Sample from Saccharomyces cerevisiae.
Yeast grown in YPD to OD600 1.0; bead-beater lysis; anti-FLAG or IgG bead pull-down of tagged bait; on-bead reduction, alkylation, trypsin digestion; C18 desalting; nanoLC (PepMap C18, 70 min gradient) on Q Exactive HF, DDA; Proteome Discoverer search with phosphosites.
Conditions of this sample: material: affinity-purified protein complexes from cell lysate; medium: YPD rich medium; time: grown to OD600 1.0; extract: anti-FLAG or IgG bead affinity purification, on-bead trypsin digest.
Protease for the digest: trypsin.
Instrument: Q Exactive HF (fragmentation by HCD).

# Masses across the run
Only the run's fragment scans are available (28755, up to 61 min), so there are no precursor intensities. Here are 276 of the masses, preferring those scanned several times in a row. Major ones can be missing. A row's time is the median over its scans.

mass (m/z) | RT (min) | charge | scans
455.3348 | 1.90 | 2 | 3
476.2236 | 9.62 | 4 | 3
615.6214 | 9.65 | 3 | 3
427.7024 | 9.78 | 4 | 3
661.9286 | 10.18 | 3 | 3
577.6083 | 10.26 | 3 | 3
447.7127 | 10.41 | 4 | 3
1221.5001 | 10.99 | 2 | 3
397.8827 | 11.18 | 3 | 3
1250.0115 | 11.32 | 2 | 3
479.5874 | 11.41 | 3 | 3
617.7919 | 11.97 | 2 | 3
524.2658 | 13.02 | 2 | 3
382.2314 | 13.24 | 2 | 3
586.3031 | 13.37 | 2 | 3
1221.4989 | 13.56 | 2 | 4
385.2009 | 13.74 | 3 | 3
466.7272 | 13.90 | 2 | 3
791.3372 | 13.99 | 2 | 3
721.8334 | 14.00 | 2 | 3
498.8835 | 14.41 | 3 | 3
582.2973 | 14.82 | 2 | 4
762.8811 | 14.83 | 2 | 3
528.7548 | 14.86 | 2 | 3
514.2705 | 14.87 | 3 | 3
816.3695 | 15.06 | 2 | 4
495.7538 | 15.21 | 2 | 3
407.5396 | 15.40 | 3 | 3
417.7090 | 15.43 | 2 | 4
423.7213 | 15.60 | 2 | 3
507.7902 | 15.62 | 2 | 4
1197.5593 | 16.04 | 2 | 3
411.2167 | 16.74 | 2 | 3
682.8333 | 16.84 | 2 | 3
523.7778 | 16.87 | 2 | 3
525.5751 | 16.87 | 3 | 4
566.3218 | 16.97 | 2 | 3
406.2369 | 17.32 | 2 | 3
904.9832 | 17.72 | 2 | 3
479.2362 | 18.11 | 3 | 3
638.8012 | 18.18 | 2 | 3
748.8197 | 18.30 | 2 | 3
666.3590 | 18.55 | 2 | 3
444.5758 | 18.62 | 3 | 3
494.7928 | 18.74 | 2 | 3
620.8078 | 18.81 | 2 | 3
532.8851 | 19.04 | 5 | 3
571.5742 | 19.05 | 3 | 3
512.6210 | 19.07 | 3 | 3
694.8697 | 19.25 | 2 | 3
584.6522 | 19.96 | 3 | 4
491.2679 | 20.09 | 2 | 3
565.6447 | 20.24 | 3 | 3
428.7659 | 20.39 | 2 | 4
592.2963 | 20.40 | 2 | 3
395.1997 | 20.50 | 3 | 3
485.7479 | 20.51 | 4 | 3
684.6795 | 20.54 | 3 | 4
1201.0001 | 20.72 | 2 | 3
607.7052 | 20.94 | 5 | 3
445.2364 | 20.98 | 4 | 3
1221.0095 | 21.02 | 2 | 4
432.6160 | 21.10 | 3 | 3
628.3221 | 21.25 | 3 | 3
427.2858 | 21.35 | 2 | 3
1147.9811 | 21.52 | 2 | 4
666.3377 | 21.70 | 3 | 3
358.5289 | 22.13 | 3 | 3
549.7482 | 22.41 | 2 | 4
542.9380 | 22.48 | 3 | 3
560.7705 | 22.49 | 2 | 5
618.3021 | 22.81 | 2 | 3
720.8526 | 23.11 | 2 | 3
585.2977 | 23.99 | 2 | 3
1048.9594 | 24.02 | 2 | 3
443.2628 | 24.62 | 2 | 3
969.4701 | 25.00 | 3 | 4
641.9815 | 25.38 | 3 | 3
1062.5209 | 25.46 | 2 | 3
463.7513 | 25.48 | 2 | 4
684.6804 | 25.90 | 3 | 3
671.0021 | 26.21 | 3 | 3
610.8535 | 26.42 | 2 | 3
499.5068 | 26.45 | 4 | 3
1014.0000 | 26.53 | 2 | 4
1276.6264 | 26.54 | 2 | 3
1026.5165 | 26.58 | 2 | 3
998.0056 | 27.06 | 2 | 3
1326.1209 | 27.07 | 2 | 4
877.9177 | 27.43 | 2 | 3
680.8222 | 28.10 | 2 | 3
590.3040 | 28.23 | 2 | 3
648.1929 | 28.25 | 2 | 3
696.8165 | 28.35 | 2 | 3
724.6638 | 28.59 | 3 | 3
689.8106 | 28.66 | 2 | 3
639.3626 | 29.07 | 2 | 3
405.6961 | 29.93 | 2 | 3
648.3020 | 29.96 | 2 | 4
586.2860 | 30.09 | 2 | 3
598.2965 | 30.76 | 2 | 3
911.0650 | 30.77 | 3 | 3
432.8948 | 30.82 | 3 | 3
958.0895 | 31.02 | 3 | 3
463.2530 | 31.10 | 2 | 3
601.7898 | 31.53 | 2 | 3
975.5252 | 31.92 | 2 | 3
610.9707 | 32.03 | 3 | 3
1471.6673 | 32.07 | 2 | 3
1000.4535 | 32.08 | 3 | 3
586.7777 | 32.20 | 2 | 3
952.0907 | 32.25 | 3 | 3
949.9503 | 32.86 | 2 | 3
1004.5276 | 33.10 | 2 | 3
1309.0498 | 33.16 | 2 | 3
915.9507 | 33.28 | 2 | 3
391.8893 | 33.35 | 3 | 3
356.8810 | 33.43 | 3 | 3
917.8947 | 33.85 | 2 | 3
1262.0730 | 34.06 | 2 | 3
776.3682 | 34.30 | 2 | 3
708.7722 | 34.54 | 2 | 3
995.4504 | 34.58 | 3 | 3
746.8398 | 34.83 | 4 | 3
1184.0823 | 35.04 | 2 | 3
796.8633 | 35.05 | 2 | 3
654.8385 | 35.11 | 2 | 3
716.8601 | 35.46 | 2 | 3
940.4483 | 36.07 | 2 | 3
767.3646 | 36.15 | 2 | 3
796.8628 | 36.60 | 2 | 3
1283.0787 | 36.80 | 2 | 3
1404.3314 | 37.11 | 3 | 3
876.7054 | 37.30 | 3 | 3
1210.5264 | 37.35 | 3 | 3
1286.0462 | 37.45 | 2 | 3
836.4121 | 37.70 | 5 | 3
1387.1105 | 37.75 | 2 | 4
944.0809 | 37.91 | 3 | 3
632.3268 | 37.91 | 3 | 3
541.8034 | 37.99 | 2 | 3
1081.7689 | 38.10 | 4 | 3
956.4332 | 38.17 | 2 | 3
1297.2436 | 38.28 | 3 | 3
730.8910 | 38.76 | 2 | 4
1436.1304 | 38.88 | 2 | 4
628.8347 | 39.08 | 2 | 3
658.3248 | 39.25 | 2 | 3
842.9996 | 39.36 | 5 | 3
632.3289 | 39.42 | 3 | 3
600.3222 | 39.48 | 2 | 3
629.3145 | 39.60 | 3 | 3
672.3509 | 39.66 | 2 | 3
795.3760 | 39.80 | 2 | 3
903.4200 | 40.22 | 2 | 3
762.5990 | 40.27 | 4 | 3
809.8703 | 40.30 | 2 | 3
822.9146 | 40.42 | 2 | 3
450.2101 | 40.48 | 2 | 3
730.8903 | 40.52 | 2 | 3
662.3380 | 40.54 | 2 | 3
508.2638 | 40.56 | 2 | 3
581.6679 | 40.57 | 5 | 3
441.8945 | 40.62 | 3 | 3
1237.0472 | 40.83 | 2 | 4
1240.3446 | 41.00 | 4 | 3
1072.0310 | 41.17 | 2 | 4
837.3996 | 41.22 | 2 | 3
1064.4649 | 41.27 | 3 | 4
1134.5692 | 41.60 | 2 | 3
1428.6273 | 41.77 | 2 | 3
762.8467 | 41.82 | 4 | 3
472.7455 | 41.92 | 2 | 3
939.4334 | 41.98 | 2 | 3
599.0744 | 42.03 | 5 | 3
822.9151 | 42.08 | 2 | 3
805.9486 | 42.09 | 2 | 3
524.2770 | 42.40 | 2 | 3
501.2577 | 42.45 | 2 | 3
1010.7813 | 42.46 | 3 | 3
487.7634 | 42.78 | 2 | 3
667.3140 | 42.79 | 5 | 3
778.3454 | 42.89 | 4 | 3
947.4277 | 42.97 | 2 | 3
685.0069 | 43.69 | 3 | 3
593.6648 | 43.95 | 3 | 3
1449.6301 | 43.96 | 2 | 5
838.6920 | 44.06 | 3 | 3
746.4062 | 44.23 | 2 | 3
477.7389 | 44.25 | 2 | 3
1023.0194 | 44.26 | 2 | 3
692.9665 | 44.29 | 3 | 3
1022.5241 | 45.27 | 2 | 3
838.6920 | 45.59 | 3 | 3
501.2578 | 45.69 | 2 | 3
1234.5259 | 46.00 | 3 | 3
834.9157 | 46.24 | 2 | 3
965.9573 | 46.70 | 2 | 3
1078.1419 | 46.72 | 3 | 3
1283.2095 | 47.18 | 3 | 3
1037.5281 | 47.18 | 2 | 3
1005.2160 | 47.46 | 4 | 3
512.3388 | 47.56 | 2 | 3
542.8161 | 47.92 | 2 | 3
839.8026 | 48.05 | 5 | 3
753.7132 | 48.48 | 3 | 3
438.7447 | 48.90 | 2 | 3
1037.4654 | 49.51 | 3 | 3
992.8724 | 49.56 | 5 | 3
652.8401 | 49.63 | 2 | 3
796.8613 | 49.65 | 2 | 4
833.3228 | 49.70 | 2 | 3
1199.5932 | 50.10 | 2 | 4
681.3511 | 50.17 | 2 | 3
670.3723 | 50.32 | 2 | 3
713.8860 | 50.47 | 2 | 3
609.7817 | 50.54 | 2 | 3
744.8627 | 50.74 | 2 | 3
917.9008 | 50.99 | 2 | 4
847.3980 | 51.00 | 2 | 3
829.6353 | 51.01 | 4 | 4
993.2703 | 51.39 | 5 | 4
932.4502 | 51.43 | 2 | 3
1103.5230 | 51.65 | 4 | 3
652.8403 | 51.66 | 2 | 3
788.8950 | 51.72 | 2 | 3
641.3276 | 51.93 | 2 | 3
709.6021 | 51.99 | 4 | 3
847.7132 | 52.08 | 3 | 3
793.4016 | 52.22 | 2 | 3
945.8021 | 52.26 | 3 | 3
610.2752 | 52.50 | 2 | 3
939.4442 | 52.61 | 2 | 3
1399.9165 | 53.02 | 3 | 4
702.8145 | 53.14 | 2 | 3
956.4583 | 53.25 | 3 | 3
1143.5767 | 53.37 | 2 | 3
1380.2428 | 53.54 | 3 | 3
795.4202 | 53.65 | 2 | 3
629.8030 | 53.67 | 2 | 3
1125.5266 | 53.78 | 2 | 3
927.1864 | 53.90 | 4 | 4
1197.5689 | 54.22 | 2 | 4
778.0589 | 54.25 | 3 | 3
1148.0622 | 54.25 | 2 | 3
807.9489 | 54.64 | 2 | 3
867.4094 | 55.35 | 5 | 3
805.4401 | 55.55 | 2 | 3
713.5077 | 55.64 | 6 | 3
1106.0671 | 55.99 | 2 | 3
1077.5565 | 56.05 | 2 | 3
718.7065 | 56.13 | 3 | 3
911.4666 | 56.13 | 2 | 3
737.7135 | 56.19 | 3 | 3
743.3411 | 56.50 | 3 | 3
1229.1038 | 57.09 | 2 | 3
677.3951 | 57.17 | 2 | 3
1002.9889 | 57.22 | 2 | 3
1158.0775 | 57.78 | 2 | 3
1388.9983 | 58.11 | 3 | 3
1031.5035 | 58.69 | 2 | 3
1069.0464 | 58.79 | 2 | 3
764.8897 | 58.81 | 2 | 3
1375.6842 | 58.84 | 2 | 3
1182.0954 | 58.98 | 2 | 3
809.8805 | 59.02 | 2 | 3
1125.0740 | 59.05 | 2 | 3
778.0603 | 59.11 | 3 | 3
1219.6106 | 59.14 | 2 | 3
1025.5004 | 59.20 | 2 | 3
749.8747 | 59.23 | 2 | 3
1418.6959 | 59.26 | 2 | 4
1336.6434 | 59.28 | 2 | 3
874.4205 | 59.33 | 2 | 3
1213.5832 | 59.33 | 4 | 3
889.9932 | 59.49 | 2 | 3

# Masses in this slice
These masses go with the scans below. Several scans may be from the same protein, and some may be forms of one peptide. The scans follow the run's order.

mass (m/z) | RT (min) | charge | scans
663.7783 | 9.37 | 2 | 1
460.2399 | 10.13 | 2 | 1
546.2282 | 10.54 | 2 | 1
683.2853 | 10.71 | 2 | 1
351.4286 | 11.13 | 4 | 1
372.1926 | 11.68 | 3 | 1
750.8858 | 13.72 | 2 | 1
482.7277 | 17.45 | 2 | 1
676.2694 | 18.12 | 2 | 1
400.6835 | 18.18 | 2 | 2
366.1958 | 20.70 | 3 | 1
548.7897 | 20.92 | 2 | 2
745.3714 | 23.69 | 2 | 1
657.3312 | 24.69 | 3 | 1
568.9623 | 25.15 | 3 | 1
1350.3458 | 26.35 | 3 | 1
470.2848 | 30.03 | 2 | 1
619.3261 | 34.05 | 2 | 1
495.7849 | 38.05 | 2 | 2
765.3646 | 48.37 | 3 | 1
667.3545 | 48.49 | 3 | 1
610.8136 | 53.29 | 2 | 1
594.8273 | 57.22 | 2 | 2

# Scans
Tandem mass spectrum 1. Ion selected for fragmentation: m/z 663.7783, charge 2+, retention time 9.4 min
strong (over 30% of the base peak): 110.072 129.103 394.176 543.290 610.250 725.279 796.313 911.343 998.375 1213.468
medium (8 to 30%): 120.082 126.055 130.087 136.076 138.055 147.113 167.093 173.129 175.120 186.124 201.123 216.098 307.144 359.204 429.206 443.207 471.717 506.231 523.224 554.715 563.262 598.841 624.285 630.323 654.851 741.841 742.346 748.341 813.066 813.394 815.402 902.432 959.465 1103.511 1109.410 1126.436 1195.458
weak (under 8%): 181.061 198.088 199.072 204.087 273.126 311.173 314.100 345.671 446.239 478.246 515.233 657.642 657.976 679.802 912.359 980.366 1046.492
Proposed peptide: ISQSDADSESC[Carbamidomethyl]K
Confidence: high
From: Peroxiredoxin AHP1 (AHP1, P38013)
Peaks accounted for: 147.113 (y1); 307.144 (y2); 394.176 (y3); 523.224 (y4); 610.250 (y5); 725.279 (y6); 796.313 (y7); 911.343 (y8); 998.375 (y9); 1126.436 (y10); 1213.468 (y11); 201.123 (b2); 129.103 (y1-H2O); 130.087 (y1-NH3); 980.366 (y9-H2O); 1109.410 (y10-NH3); 554.715 (y10-H2O²⁺); 1195.458 (y11-H2O); 311.173 (b3-H2O); 173.129 (a2); 198.088 (int SQ-H2O); 216.098 (int SQ)

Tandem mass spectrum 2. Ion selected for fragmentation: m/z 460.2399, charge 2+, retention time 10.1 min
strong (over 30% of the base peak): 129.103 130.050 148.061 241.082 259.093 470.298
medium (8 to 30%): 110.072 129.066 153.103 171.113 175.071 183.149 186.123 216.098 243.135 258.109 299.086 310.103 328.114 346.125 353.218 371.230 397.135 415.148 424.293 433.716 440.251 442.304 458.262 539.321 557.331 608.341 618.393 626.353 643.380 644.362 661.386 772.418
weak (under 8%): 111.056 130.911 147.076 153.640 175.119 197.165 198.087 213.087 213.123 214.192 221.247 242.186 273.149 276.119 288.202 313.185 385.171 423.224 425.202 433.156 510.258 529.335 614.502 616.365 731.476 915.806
Proposed peptide: KIEVSSQE
Confidence: high
From: Heat shock protein 26 (HSP26, P15992)
Peaks accounted for: 148.061 (y1); 276.119 (y2); 242.186 (b2); 371.230 (b3); 470.298 (b4); 557.331 (b5); 644.362 (b6); 772.418 (b7); 130.050 (y1-H2O); 258.109 (y2-H2O); 259.093 (y2-NH3); 346.125 (y3-NH3); 433.156 (y4-NH3); 353.218 (b3-H2O); 539.321 (b5-H2O); 626.353 (b6-H2O); 214.192 (a2); 442.304 (a4); 529.335 (a5); 616.365 (a6); 147.076 (int SS-CO); 175.071 (int SS); 198.087 (int SQ-H2O); 216.098 (int SQ); 243.135 (int IE)

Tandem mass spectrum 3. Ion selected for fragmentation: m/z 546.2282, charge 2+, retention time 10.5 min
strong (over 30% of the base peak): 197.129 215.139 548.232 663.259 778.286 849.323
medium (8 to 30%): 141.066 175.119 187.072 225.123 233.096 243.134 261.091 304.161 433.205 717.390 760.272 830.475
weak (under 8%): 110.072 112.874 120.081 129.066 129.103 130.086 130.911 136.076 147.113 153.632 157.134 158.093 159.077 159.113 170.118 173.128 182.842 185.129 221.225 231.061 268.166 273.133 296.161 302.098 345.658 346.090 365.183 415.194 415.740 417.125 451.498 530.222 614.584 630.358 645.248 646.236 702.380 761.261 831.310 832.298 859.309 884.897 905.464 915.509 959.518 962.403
Proposed peptide: ELADDDEER
Confidence: high
From: Large ribosomal subunit protein uL18 (RPL5, P26321)
Peaks accounted for: 175.119 (y1); 304.161 (y2); 433.205 (y3); 548.232 (y4); 663.259 (y5); 778.286 (y6); 849.323 (y7); 962.403 (y8); 243.134 (b2); 158.093 (y1-NH3); 415.194 (y3-H2O); 530.222 (y4-H2O); 645.248 (y5-H2O); 646.236 (y5-NH3); 760.272 (y6-H2O); 761.261 (y6-NH3); 831.310 (y7-H2O); 832.298 (y7-NH3); 225.123 (b2-H2O); 296.161 (b3-H2O); 215.139 (a2); 157.134 (int LA-CO); 159.077 (int AD-CO); 185.129 (int LA); 187.072 (int AD); 231.061 (int DD); 302.098 (int ADD); 346.090 (int DDD); 417.125 (int ADDD)

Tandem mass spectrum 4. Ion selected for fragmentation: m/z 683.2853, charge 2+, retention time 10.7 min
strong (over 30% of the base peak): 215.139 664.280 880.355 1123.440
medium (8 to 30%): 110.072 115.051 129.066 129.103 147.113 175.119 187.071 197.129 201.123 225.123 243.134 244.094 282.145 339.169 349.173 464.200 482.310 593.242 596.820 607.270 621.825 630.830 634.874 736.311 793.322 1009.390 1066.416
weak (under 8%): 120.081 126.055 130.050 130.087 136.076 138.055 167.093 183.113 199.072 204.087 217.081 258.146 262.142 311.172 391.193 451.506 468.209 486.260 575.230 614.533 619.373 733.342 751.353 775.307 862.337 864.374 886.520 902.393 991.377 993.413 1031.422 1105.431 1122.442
Proposed peptide: EIGGESEAEDSDK
Confidence: high
From: Vacuolar protein sorting-associated protein VTA1 (VTA1, Q06263)
Peaks accounted for: 147.113 (y1); 262.142 (y2); 349.173 (y3); 464.200 (y4); 593.242 (y5); 664.280 (y6); 793.322 (y7); 880.355 (y8); 1009.390 (y9); 1066.416 (y10); 1123.440 (y11); 243.134 (b2); 129.103 (y1-H2O); 130.087 (y1-NH3); 575.230 (y5-H2O); 775.307 (y7-H2O); 862.337 (y8-H2O); 1105.431 (y11-H2O); 225.123 (b2-H2O); 282.145 (b3-H2O); 339.169 (b4-H2O); 468.209 (b5-H2O); 215.139 (a2); 115.051 (int GG); 187.071 (int GE); 199.072 (int ES-H2O); 217.081 (int ES); 244.094 (int GGE)

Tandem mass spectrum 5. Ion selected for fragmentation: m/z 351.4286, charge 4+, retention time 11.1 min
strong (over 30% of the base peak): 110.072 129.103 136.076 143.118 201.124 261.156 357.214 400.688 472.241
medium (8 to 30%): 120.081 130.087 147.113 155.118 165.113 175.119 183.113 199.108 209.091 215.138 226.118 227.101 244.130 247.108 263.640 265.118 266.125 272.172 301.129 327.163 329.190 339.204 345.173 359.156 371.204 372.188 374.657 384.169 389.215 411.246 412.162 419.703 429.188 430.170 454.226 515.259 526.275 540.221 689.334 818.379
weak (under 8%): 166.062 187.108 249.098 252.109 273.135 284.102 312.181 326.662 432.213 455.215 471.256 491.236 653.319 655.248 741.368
Proposed peptide: KDIDIEYHQNK
Confidence: high
From: Heat shock protein 26 (HSP26, P15992)
Peaks accounted for: 147.113 (y1); 261.156 (y2); 389.215 (y3); 526.275 (y4); 263.640 (y4²⁺); 689.334 (y5); 345.173 (y5²⁺); 818.379 (y6); 244.130 (b2); 357.214 (b3); 472.241 (b4); 129.103 (y1-H2O); 130.087 (y1-NH3); 371.204 (y3-H2O); 372.188 (y3-NH3); 400.688 (y6-H2O²⁺); 226.118 (b2-H2O); 227.101 (b2-NH3); 339.204 (b3-H2O); 454.226 (b4-H2O); 455.215 (b4-NH3); 266.125 (int HQ); 273.135 (int YH-CO); 301.129 (int YH); 412.162 (int EYH-H2O); 429.188 (int YHQ); 430.170 (int EYH); 110.072 (imm H); 136.076 (imm Y)

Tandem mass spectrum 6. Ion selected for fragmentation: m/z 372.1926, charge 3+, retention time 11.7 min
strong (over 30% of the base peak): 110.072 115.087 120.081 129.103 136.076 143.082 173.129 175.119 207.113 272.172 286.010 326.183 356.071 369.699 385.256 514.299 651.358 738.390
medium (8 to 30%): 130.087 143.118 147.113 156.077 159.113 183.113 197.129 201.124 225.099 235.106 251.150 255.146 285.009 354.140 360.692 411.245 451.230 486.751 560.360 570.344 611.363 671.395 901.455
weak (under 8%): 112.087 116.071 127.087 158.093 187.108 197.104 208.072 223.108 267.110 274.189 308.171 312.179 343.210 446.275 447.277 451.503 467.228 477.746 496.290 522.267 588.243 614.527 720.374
Proposed peptide: AAAYSHELPR
Confidence: high
From: Large ribosomal subunit protein uL18 (RPL5, P26321)
Peaks accounted for: 175.119 (y1); 272.172 (y2); 385.256 (y3); 514.299 (y4); 651.358 (y5); 326.183 (y5²⁺); 738.390 (y6); 369.699 (y6²⁺); 901.455 (y7); 451.230 (y7²⁺); 486.751 (y8²⁺); 522.267 (y9²⁺); 143.082 (b2); 158.093 (y1-NH3); 255.146 (y2-NH3); 496.290 (y4-H2O); 720.374 (y6-H2O); 360.692 (y6-H2O²⁺); 477.746 (y8-H2O²⁺); 115.087 (a2); 197.104 (int SH-CO); 225.099 (int SH); 267.110 (int HE); 354.140 (int SHE); 467.228 (int SHEL); 110.072 (imm H); 112.087 (imm R-NH3); 136.076 (imm Y)

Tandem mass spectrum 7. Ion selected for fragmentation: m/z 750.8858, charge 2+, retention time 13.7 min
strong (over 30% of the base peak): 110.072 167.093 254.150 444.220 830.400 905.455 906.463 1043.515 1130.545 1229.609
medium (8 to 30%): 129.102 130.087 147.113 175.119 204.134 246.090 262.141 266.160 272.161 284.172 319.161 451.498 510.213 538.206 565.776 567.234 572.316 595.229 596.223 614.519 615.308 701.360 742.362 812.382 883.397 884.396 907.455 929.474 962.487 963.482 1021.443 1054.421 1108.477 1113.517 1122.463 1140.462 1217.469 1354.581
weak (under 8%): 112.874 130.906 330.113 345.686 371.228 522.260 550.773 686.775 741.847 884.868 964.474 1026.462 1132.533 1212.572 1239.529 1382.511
Proposed peptide: GTIVSNVEEKPGDR
Confidence: high
From: Large ribosomal subunit protein uL2B (RPL2B, P0CX46)
Peaks accounted for: 175.119 (y1); 444.220 (y4); 572.316 (y5); 701.360 (y6); 830.400 (y7); 1043.515 (y9); 522.260 (y9²⁺); 1130.545 (y10); 565.776 (y10²⁺); 1229.609 (y11); 615.308 (y11²⁺); 272.161 (b3); 371.228 (b4); 812.382 (y7-H2O); 1113.517 (y10-NH3); 254.150 (b3-H2O)

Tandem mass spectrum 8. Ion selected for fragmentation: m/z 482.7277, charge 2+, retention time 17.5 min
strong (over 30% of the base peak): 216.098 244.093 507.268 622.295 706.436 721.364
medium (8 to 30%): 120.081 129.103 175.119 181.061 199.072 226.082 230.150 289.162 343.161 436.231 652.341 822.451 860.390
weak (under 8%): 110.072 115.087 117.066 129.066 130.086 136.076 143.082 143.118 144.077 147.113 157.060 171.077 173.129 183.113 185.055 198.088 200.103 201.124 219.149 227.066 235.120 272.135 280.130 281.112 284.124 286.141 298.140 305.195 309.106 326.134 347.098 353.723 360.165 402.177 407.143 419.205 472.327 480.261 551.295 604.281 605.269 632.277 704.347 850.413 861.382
Proposed peptide: NEVDAFNR
Confidence: high
From: Heat shock protein 26 (HSP26, P15992)
Peaks accounted for: 175.119 (y1); 289.162 (y2); 436.231 (y3); 507.268 (y4); 622.295 (y5); 721.364 (y6); 850.413 (y7); 244.093 (b2); 343.161 (b3); 272.135 (y2-NH3); 419.205 (y3-NH3); 604.281 (y5-H2O); 605.269 (y5-NH3); 226.082 (b2-H2O); 227.066 (b2-NH3); 326.134 (b3-NH3); 216.098 (a2); 286.141 (int VDA); 120.081 (imm F)

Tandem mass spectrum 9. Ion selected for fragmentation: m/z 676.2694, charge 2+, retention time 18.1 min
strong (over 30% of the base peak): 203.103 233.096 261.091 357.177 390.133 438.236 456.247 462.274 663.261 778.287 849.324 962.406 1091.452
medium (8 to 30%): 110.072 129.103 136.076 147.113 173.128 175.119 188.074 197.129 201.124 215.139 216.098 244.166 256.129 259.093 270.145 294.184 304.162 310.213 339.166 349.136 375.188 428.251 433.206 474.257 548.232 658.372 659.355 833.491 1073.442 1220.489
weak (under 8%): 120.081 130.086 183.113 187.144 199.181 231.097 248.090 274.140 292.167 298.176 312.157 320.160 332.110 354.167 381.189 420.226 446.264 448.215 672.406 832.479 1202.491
Relative to scan 3, the neutral mass is about 260.08 Da heavier. Recurring here: that scan's y1, y2, y3, y4, y5, y6, y7 and y8.
Proposed peptide: MEELADDDEER
Confidence: high
From: Large ribosomal subunit protein uL18 (RPL5, P26321)
Peaks accounted for: 175.119 (y1); 304.162 (y2); 433.206 (y3); 548.232 (y4); 663.261 (y5); 778.287 (y6); 849.324 (y7); 962.406 (y8); 1091.452 (y9); 1220.489 (y10); 261.091 (b2); 390.133 (b3); 1073.442 (y9-H2O); 1202.491 (y10-H2O); 233.096 (a2); 231.097 (int EE-CO); 259.093 (int EE)

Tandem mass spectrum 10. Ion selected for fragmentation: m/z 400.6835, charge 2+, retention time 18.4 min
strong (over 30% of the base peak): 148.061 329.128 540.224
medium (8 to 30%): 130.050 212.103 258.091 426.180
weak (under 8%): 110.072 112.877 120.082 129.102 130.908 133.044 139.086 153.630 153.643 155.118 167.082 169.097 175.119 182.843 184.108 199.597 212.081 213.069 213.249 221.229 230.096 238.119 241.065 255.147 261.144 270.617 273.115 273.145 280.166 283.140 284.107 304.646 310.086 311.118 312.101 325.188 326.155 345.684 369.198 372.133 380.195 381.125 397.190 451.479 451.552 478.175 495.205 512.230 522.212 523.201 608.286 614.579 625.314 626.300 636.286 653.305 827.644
Proposed peptide: C[Carbamidomethyl]PAPNLE
Confidence: fairly high
Peaks accounted for: 148.061 (y1); 261.144 (y2); 258.091 (b2); 329.128 (b3); 426.180 (b4); 540.224 (b5); 653.305 (b6); 130.050 (y1-H2O); 311.118 (b3-H2O); 522.212 (b5-H2O); 523.201 (b5-NH3); 636.286 (b6-NH3); 133.044 (a1); 230.096 (a2); 512.230 (a5); 625.314 (a6); 169.097 (int PA); 184.108 (int PN-CO); 212.103 (int PN); 283.140 (int APN); 325.188 (int PNL); 380.195 (int PAPN)

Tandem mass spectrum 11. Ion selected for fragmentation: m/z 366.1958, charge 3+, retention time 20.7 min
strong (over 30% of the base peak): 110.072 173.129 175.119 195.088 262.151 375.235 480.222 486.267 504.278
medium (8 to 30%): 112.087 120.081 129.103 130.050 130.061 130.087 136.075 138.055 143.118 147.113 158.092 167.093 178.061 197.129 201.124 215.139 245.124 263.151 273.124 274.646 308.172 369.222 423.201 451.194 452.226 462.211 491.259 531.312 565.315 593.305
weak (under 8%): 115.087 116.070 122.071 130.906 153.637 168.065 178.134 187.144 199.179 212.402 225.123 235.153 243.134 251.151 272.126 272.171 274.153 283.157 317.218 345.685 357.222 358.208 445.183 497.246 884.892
Proposed peptide: GHLDGIELSR
Confidence: high
From: ATP synthase subunit alpha, mitochondrial (ATP1, P07251)
Peaks accounted for: 175.119 (y1); 262.151 (y2); 375.235 (y3); 504.278 (y4); 195.088 (b2); 308.172 (b3); 423.201 (b4); 480.222 (b5); 593.305 (b6); 158.092 (y1-NH3); 245.124 (y2-NH3); 357.222 (y3-H2O); 358.208 (y3-NH3); 486.267 (y4-H2O); 462.211 (b5-H2O); 167.093 (a2); 452.226 (a5); 173.129 (int LS-CO); 201.124 (int LS); 215.139 (int IE-CO); 225.123 (int IE-H2O); 243.134 (int IE); 251.151 (int HL); 110.072 (imm H); 112.087 (imm R-NH3)

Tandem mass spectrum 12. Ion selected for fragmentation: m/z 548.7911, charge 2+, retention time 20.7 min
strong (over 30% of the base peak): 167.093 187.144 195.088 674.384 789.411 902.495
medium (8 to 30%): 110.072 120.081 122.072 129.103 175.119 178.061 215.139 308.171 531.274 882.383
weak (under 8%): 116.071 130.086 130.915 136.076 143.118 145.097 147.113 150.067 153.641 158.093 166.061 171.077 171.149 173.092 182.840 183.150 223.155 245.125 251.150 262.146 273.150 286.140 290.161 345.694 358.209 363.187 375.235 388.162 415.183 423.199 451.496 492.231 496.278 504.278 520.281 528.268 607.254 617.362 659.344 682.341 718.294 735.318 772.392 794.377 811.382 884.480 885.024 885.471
The same neutral mass as scan 11, at another charge and at about the same time. The peaks in common include that scan's b2, b3, b4, y1, y3 and y4.
Proposed peptide: GHLDGIELSR
Confidence: high
From: ATP synthase subunit alpha, mitochondrial (ATP1, P07251)
Peaks accounted for: 175.119 (y1); 375.235 (y3); 504.278 (y4); 617.362 (y5); 674.384 (y6); 789.411 (y7); 902.495 (y8); 520.281 (y9²⁺); 195.088 (b2); 308.171 (b3); 423.199 (b4); 158.093 (y1-NH3); 245.125 (y2-NH3); 358.209 (y3-NH3); 884.480 (y8-H2O); 885.471 (y8-NH3); 290.161 (b3-H2O); 167.093 (a2); 223.155 (int HL-CO); 251.150 (int HL); 286.140 (int LDG); 415.183 (int DGIE); 110.072 (imm H)

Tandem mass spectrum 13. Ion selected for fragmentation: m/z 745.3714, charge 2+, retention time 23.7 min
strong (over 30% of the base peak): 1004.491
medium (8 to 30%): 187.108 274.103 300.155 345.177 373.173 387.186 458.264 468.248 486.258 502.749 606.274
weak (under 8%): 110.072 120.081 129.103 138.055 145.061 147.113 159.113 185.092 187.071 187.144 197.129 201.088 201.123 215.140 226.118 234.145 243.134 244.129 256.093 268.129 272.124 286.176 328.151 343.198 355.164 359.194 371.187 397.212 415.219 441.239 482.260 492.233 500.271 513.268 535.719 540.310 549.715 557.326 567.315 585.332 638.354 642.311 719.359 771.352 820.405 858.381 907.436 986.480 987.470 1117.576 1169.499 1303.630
Proposed peptide: VSGEIPSTLNEESK
Confidence: high
From: Heat shock protein 26 (HSP26, P15992)
Peaks accounted for: 147.113 (y1); 234.145 (y2); 492.233 (y4); 606.274 (y5); 719.359 (y6); 820.405 (y7); 907.436 (y8); 1004.491 (y9); 502.749 (y9²⁺); 1117.576 (y10); 1303.630 (y12); 187.108 (b2); 244.129 (b3); 373.173 (b4); 486.258 (b5); 129.103 (y1-H2O); 345.177 (y3-H2O); 986.480 (y9-H2O); 987.470 (y9-NH3); 226.118 (b3-H2O); 355.164 (b4-H2O); 468.248 (b5-H2O); 159.113 (a2); 458.264 (a5); 145.061 (int SG); 185.092 (int PS); 187.071 (int GE); 187.144 (int TL-CO); 197.129 (int TL-H2O); 215.140 (int TL); 243.134 (int EI); 256.093 (int SGE-H2O); 274.103 (int SGE); 300.155 (int GEI); 387.186 (int SGEI); 397.212 (int GEIP); 513.268 (int PSTLN); 642.311 (int PSTLNE)

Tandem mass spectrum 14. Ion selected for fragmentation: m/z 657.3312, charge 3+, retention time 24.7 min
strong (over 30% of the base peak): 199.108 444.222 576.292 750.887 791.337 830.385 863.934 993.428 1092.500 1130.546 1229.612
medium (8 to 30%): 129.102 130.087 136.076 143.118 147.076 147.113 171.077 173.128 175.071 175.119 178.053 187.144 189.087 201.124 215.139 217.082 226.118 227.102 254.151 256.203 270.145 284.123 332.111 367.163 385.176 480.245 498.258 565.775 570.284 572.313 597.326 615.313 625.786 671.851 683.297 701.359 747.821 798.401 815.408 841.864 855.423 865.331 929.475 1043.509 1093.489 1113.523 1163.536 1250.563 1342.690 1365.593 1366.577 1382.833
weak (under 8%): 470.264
Compared with scan 7, the neutral mass is about 469.21 Da heavier. Recurring here: that scan's y4, y5, y6, y9, y10, y10²⁺, y11 and y11²⁺.
Proposed peptide: GSVPEGTIVSNVEEKPGDR
Confidence: high
From: Large ribosomal subunit protein uL2B (RPL2B, P0CX46)
Peaks accounted for: 175.119 (y1); 444.222 (y4); 572.313 (y5); 701.359 (y6); 929.475 (y8); 1043.509 (y9); 1130.546 (y10); 565.775 (y10²⁺); 1229.612 (y11); 615.313 (y11²⁺); 1342.690 (y12); 671.851 (y12²⁺); 750.887 (y14²⁺); 815.408 (y15²⁺); 863.934 (y16²⁺); 576.292 (y16³⁺); 1113.523 (y10-NH3); 855.423 (y16-NH3²⁺); 226.118 (b3-H2O); 187.144 (int TI-CO); 199.108 (int PE-CO); 215.139 (int TI); 227.102 (int PE); 284.123 (int PEG); 498.258 (int PEGTI); 597.326 (int PEGTIV)

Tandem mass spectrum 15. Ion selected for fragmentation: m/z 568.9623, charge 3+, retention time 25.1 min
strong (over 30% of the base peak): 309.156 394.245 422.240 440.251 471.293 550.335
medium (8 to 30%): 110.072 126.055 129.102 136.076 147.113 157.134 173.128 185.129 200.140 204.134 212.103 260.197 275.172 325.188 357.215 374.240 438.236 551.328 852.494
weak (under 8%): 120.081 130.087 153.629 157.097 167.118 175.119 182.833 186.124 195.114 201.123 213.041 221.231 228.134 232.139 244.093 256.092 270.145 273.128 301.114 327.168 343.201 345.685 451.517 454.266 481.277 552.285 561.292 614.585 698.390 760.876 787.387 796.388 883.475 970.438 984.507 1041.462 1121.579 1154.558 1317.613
Proposed peptide: IANEGVHTGQFIYAGK
Confidence: high
From: Large ribosomal subunit protein uL2B (RPL2B, P0CX46)
Peaks accounted for: 147.113 (y1); 204.134 (y2); 275.172 (y3); 438.236 (y4); 551.328 (y5); 698.390 (y6); 883.475 (y8); 984.507 (y9); 1121.579 (y10); 561.292 (y10²⁺); 760.876 (y14²⁺); 796.388 (y15²⁺); 185.129 (b2); 1154.558 (b11); 129.102 (y1-H2O); 130.087 (y1-NH3); 186.124 (y2-H2O); 552.285 (y10-H2O²⁺); 787.387 (y15-H2O²⁺); 167.118 (b2-H2O); 157.134 (a2); 301.114 (int NEG); 110.072 (imm H); 120.081 (imm F); 136.076 (imm Y)

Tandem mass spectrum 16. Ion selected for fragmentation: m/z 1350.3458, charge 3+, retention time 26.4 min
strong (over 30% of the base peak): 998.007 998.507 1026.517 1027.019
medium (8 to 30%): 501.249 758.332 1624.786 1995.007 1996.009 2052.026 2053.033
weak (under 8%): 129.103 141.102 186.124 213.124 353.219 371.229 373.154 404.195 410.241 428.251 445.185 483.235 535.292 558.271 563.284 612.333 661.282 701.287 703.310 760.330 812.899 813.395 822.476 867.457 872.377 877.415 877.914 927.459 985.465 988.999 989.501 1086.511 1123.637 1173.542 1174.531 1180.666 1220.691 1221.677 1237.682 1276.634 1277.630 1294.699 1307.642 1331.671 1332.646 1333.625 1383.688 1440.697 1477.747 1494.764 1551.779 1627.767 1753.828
Proposed peptide: unidentified

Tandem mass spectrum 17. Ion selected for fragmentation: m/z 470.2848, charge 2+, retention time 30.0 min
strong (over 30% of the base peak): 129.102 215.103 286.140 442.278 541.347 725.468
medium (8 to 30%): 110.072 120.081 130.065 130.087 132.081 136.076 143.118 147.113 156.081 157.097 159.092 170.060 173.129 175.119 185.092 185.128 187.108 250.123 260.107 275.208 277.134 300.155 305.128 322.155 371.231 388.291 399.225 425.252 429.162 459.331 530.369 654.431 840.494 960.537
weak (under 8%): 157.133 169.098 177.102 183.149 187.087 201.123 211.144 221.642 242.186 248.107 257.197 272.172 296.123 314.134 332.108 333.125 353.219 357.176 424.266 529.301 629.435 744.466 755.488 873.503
Proposed peptide: VDALVPIGR
Confidence: high
From: ATP synthase subunit alpha, mitochondrial (ATP1, P07251)
Peaks accounted for: 175.119 (y1); 442.278 (y4); 221.642 (y4²⁺); 541.347 (y5); 654.431 (y6); 725.468 (y7); 840.494 (y8); 215.103 (b2); 286.140 (b3); 399.225 (b4); 424.266 (y4-H2O); 425.252 (y4-NH3); 187.108 (a2); 371.231 (a4); 300.155 (int DAL)

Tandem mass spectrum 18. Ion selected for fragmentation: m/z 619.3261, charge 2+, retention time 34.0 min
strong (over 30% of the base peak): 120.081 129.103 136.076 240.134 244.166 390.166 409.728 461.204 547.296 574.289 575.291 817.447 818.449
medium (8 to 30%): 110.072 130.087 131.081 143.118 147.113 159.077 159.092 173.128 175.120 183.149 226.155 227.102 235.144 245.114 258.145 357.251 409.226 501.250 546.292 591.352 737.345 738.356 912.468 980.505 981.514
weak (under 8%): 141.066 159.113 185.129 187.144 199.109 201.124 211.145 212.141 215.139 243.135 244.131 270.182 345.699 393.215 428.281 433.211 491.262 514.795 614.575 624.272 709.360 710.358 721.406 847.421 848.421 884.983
Proposed peptide: ASVYPEYALPK
Confidence: high
From: Small ribosomal subunit protein eS26A (RPS26A, P39938) (or a close relative)
Peaks accounted for: 147.113 (y1); 244.166 (y2); 357.251 (y3); 428.281 (y4); 591.352 (y5); 817.447 (y7); 409.226 (y7²⁺); 980.505 (y8); 159.077 (b2); 258.145 (b3); 129.103 (y1-H2O); 130.087 (y1-NH3); 226.155 (y2-H2O); 575.291 (y10-NH3²⁺); 141.066 (b2-H2O); 240.134 (b3-H2O); 131.081 (a2); 390.166 (int YPE); 461.204 (int PEYA); 574.289 (int PEYAL); 136.076 (imm Y)

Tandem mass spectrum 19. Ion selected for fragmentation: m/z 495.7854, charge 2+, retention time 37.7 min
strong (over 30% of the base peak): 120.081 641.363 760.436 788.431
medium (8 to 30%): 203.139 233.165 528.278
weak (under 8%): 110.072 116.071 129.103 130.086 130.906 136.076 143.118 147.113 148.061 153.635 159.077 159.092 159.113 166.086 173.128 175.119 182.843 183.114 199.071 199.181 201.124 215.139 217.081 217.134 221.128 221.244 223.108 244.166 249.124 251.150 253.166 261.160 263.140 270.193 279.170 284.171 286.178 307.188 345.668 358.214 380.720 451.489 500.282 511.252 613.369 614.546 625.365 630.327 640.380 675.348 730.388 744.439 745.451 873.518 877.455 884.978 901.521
Proposed peptide: LREEIFIA
Confidence: fairly high
From: Large ribosomal subunit protein uL2B (RPL2B, P0CX46)
Peaks accounted for: 203.139 (y2); 270.193 (b2); 528.278 (b4); 641.363 (b5); 788.431 (b6); 901.521 (b7); 253.166 (b2-NH3); 511.252 (b4-NH3); 500.282 (a4); 613.369 (a5); 760.436 (a6); 873.518 (a7); 233.165 (int IF-CO); 261.160 (int IF); 120.081 (imm F)

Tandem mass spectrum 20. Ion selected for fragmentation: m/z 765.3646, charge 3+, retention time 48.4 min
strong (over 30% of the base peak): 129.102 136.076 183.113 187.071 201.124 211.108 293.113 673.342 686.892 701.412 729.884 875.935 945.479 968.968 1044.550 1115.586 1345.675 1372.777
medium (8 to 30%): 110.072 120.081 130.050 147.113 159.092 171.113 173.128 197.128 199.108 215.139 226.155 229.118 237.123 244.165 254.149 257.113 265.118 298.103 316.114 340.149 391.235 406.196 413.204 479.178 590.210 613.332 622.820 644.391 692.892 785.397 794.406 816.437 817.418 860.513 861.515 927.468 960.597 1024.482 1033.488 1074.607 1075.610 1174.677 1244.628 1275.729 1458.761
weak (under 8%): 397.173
Proposed peptide: EVEGEYELTEAVEDGPRPFK
Confidence: high
From: Large ribosomal subunit protein uL18 (RPL5, P26321)
Peaks accounted for: 147.113 (y1); 391.235 (y3); 644.391 (y5); 701.412 (y6); 816.437 (y7); 945.479 (y8); 1044.550 (y9); 1115.586 (y10); 1244.628 (y11); 622.820 (y11²⁺); 1345.675 (y12); 673.342 (y12²⁺); 1458.761 (y13); 729.884 (y13²⁺); 794.406 (y14²⁺); 875.935 (y15²⁺); 968.968 (y17²⁺); 1033.488 (y18²⁺); 229.118 (b2); 129.102 (y1-H2O); 927.468 (y8-H2O); 785.397 (y14-H2O²⁺); 1024.482 (y18-H2O²⁺); 211.108 (b2-H2O); 340.149 (b3-H2O); 397.173 (b4-H2O); 201.124 (a2); 171.113 (int AV); 187.071 (int EG); 197.128 (int LT-H2O); 215.139 (int LT); 265.118 (int EY-CO); 293.113 (int EY); 298.103 (int EGE-H2O); 316.114 (int EGE); 406.196 (int YEL); 479.178 (int EGEY); 120.081 (imm F); 136.076 (imm Y)

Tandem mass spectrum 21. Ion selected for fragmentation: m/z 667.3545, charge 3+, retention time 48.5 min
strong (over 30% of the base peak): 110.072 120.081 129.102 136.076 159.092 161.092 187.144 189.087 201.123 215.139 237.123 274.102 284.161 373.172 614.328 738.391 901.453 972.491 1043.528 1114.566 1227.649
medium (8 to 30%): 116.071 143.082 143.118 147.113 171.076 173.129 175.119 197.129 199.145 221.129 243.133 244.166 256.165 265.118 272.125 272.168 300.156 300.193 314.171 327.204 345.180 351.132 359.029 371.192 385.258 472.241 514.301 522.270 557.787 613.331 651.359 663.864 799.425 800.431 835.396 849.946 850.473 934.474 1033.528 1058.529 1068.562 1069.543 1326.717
Compared with scan 6, the neutral mass is about 885.49 Da heavier. Shared peaks include that scan's y1, y3, y4, y5, y6, y7 and y9²⁺.
Proposed peptide: STITGDVVLAAAYSHELPR
Confidence: high
From: Large ribosomal subunit protein uL18 (RPL5, P26321)
Peaks accounted for: 175.119 (y1); 385.258 (y3); 514.301 (y4); 651.359 (y5); 738.391 (y6); 901.453 (y7); 972.491 (y8); 1043.528 (y9); 522.270 (y9²⁺); 1114.566 (y10); 557.787 (y10²⁺); 1227.649 (y11); 614.328 (y11²⁺); 1326.717 (y12); 663.864 (y12²⁺); 799.425 (y15²⁺); 849.946 (y16²⁺); 189.087 (b2); 171.076 (b2-H2O); 284.161 (b3-H2O); 161.092 (a2); 143.082 (int AA); 187.144 (int TI-CO); 197.129 (int TI-H2O); 199.145 (int VV); 215.139 (int TI); 243.133 (int EL); 256.165 (int LAA); 272.125 (int GDV); 274.102 (int TGD); 314.171 (int DVV); 327.204 (int LAAA); 371.192 (int GDVV); 373.172 (int TGDV); 110.072 (imm H); 136.076 (imm Y)

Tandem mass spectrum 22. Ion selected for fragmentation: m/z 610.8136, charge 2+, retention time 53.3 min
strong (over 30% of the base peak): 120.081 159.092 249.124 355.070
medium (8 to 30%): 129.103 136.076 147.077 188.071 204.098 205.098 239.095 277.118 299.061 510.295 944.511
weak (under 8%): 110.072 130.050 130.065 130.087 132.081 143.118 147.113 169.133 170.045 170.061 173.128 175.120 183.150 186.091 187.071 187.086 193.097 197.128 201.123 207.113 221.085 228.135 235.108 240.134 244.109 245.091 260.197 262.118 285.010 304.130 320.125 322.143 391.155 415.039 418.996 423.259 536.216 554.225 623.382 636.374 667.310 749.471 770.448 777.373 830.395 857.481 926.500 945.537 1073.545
Proposed peptide: FESSFLSYLK
Confidence: high
From: ATP synthase subunit alpha, mitochondrial (ATP1, P07251)
Peaks accounted for: 147.113 (y1); 260.197 (y2); 423.259 (y3); 510.295 (y4); 623.382 (y5); 770.448 (y6); 857.481 (y7); 944.511 (y8); 1073.545 (y9); 277.118 (b2); 129.103 (y1-H2O); 130.087 (y1-NH3); 926.500 (y8-H2O); 249.124 (a2); 173.128 (int LS-CO); 201.123 (int LS); 207.113 (int SF-CO); 235.108 (int SF); 304.130 (int SSF-H2O); 322.143 (int SSF); 120.081 (imm F); 136.076 (imm Y)

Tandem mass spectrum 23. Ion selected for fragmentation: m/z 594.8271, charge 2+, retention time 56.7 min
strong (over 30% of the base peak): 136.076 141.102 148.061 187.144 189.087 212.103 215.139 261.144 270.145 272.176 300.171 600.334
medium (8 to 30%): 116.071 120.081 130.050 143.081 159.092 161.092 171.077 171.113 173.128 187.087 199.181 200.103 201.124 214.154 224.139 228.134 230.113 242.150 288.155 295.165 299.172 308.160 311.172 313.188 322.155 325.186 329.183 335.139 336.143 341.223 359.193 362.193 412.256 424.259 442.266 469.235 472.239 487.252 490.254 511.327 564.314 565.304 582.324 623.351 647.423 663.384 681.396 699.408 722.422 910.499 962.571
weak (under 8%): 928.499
Proposed peptide: STVAQLVQTLE
Confidence: high
From: ATP synthase subunit alpha, mitochondrial (ATP1, P07251)
Peaks accounted for: 148.061 (y1); 261.144 (y2); 362.193 (y3); 490.254 (y4); 189.087 (b2); 288.155 (b3); 359.193 (b4); 487.252 (b5); 600.334 (b6); 699.408 (b7); 130.050 (y1-H2O); 472.239 (y4-H2O); 171.077 (b2-H2O); 270.145 (b3-H2O); 582.324 (b6-H2O); 681.396 (b7-H2O); 910.499 (b9-H2O); 161.092 (a2); 171.113 (int VA); 173.128 (int TV-CO); 187.144 (int TL-CO); 200.103 (int AQ); 201.124 (int TV); 212.103 (int QT-H2O); 214.154 (int QL-CO); 215.139 (int TL); 228.134 (int VQ); 230.113 (int QT); 242.150 (int QL); 299.172 (int VAQ); 311.172 (int VQT-H2O); 313.188 (int AQL); 329.183 (int VQT); 412.256 (int VAQL); 442.266 (int LVQT)

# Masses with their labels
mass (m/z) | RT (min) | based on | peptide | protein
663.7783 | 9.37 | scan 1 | ISQSDADSESC[Carbamidomethyl]K | AHP1
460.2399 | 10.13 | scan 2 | KIEVSSQE | HSP26
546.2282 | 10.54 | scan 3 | ELADDDEER | RPL5
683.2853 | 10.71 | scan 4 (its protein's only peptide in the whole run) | EIGGESEAEDSDK | VTA1 (rests on one peptide)
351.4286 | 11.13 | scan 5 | KDIDIEYHQNK | HSP26
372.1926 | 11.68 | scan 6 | AAAYSHELPR | RPL5
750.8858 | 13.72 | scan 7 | GTIVSNVEEKPGDR | RPL2B
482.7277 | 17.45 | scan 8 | NEVDAFNR | HSP26
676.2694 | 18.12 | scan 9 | MEELADDDEER | RPL5
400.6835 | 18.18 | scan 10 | C[Carbamidomethyl]PAPNLE | -
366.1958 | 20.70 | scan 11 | GHLDGIELSR | ATP1
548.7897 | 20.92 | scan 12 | GHLDGIELSR | ATP1
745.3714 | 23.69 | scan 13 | VSGEIPSTLNEESK | HSP26
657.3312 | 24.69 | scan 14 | GSVPEGTIVSNVEEKPGDR | RPL2B
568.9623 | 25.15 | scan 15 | IANEGVHTGQFIYAGK | RPL2B
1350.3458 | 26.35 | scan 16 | unknown | -
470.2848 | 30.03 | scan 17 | VDALVPIGR | ATP1
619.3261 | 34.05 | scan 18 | ASVYPEYALPK | RPS26A (or a close relative)
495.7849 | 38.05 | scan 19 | LREEIFIA | RPL2B
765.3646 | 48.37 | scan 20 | EVEGEYELTEAVEDGPRPFK | RPL5
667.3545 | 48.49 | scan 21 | STITGDVVLAAAYSHELPR | RPL5
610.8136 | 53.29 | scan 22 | FESSFLSYLK | ATP1
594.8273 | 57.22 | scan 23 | STVAQLVQTLE | ATP1

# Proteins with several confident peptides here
- Scans 2, 5, 8 and 13: 4 peptides of Heat shock protein 26 (HSP26, P15992). These scans cover residues 16-23, 117-127, 132-145 and 203-210 of its 214 residues.
- Scans 3, 6, 9, 20 and 21: 5 peptides of Large ribosomal subunit protein uL18 (RPL5, P26321). These scans cover residues 67-85, 124-143 and 208-218 of its 297 residues.
- Scans 7, 14, 15 and 19: 4 peptides of Large ribosomal subunit protein uL2B (RPL2B, P0CX46). These scans cover residues 71-92 and 105-123 of its 254 residues.
- Scans 11, 12, 17, 22 and 23: 4 peptides of ATP synthase subunit alpha, mitochondrial (ATP1, P07251). These scans cover residues 190-198, 248-258, 488-497 and 501-510 of its 545 residues.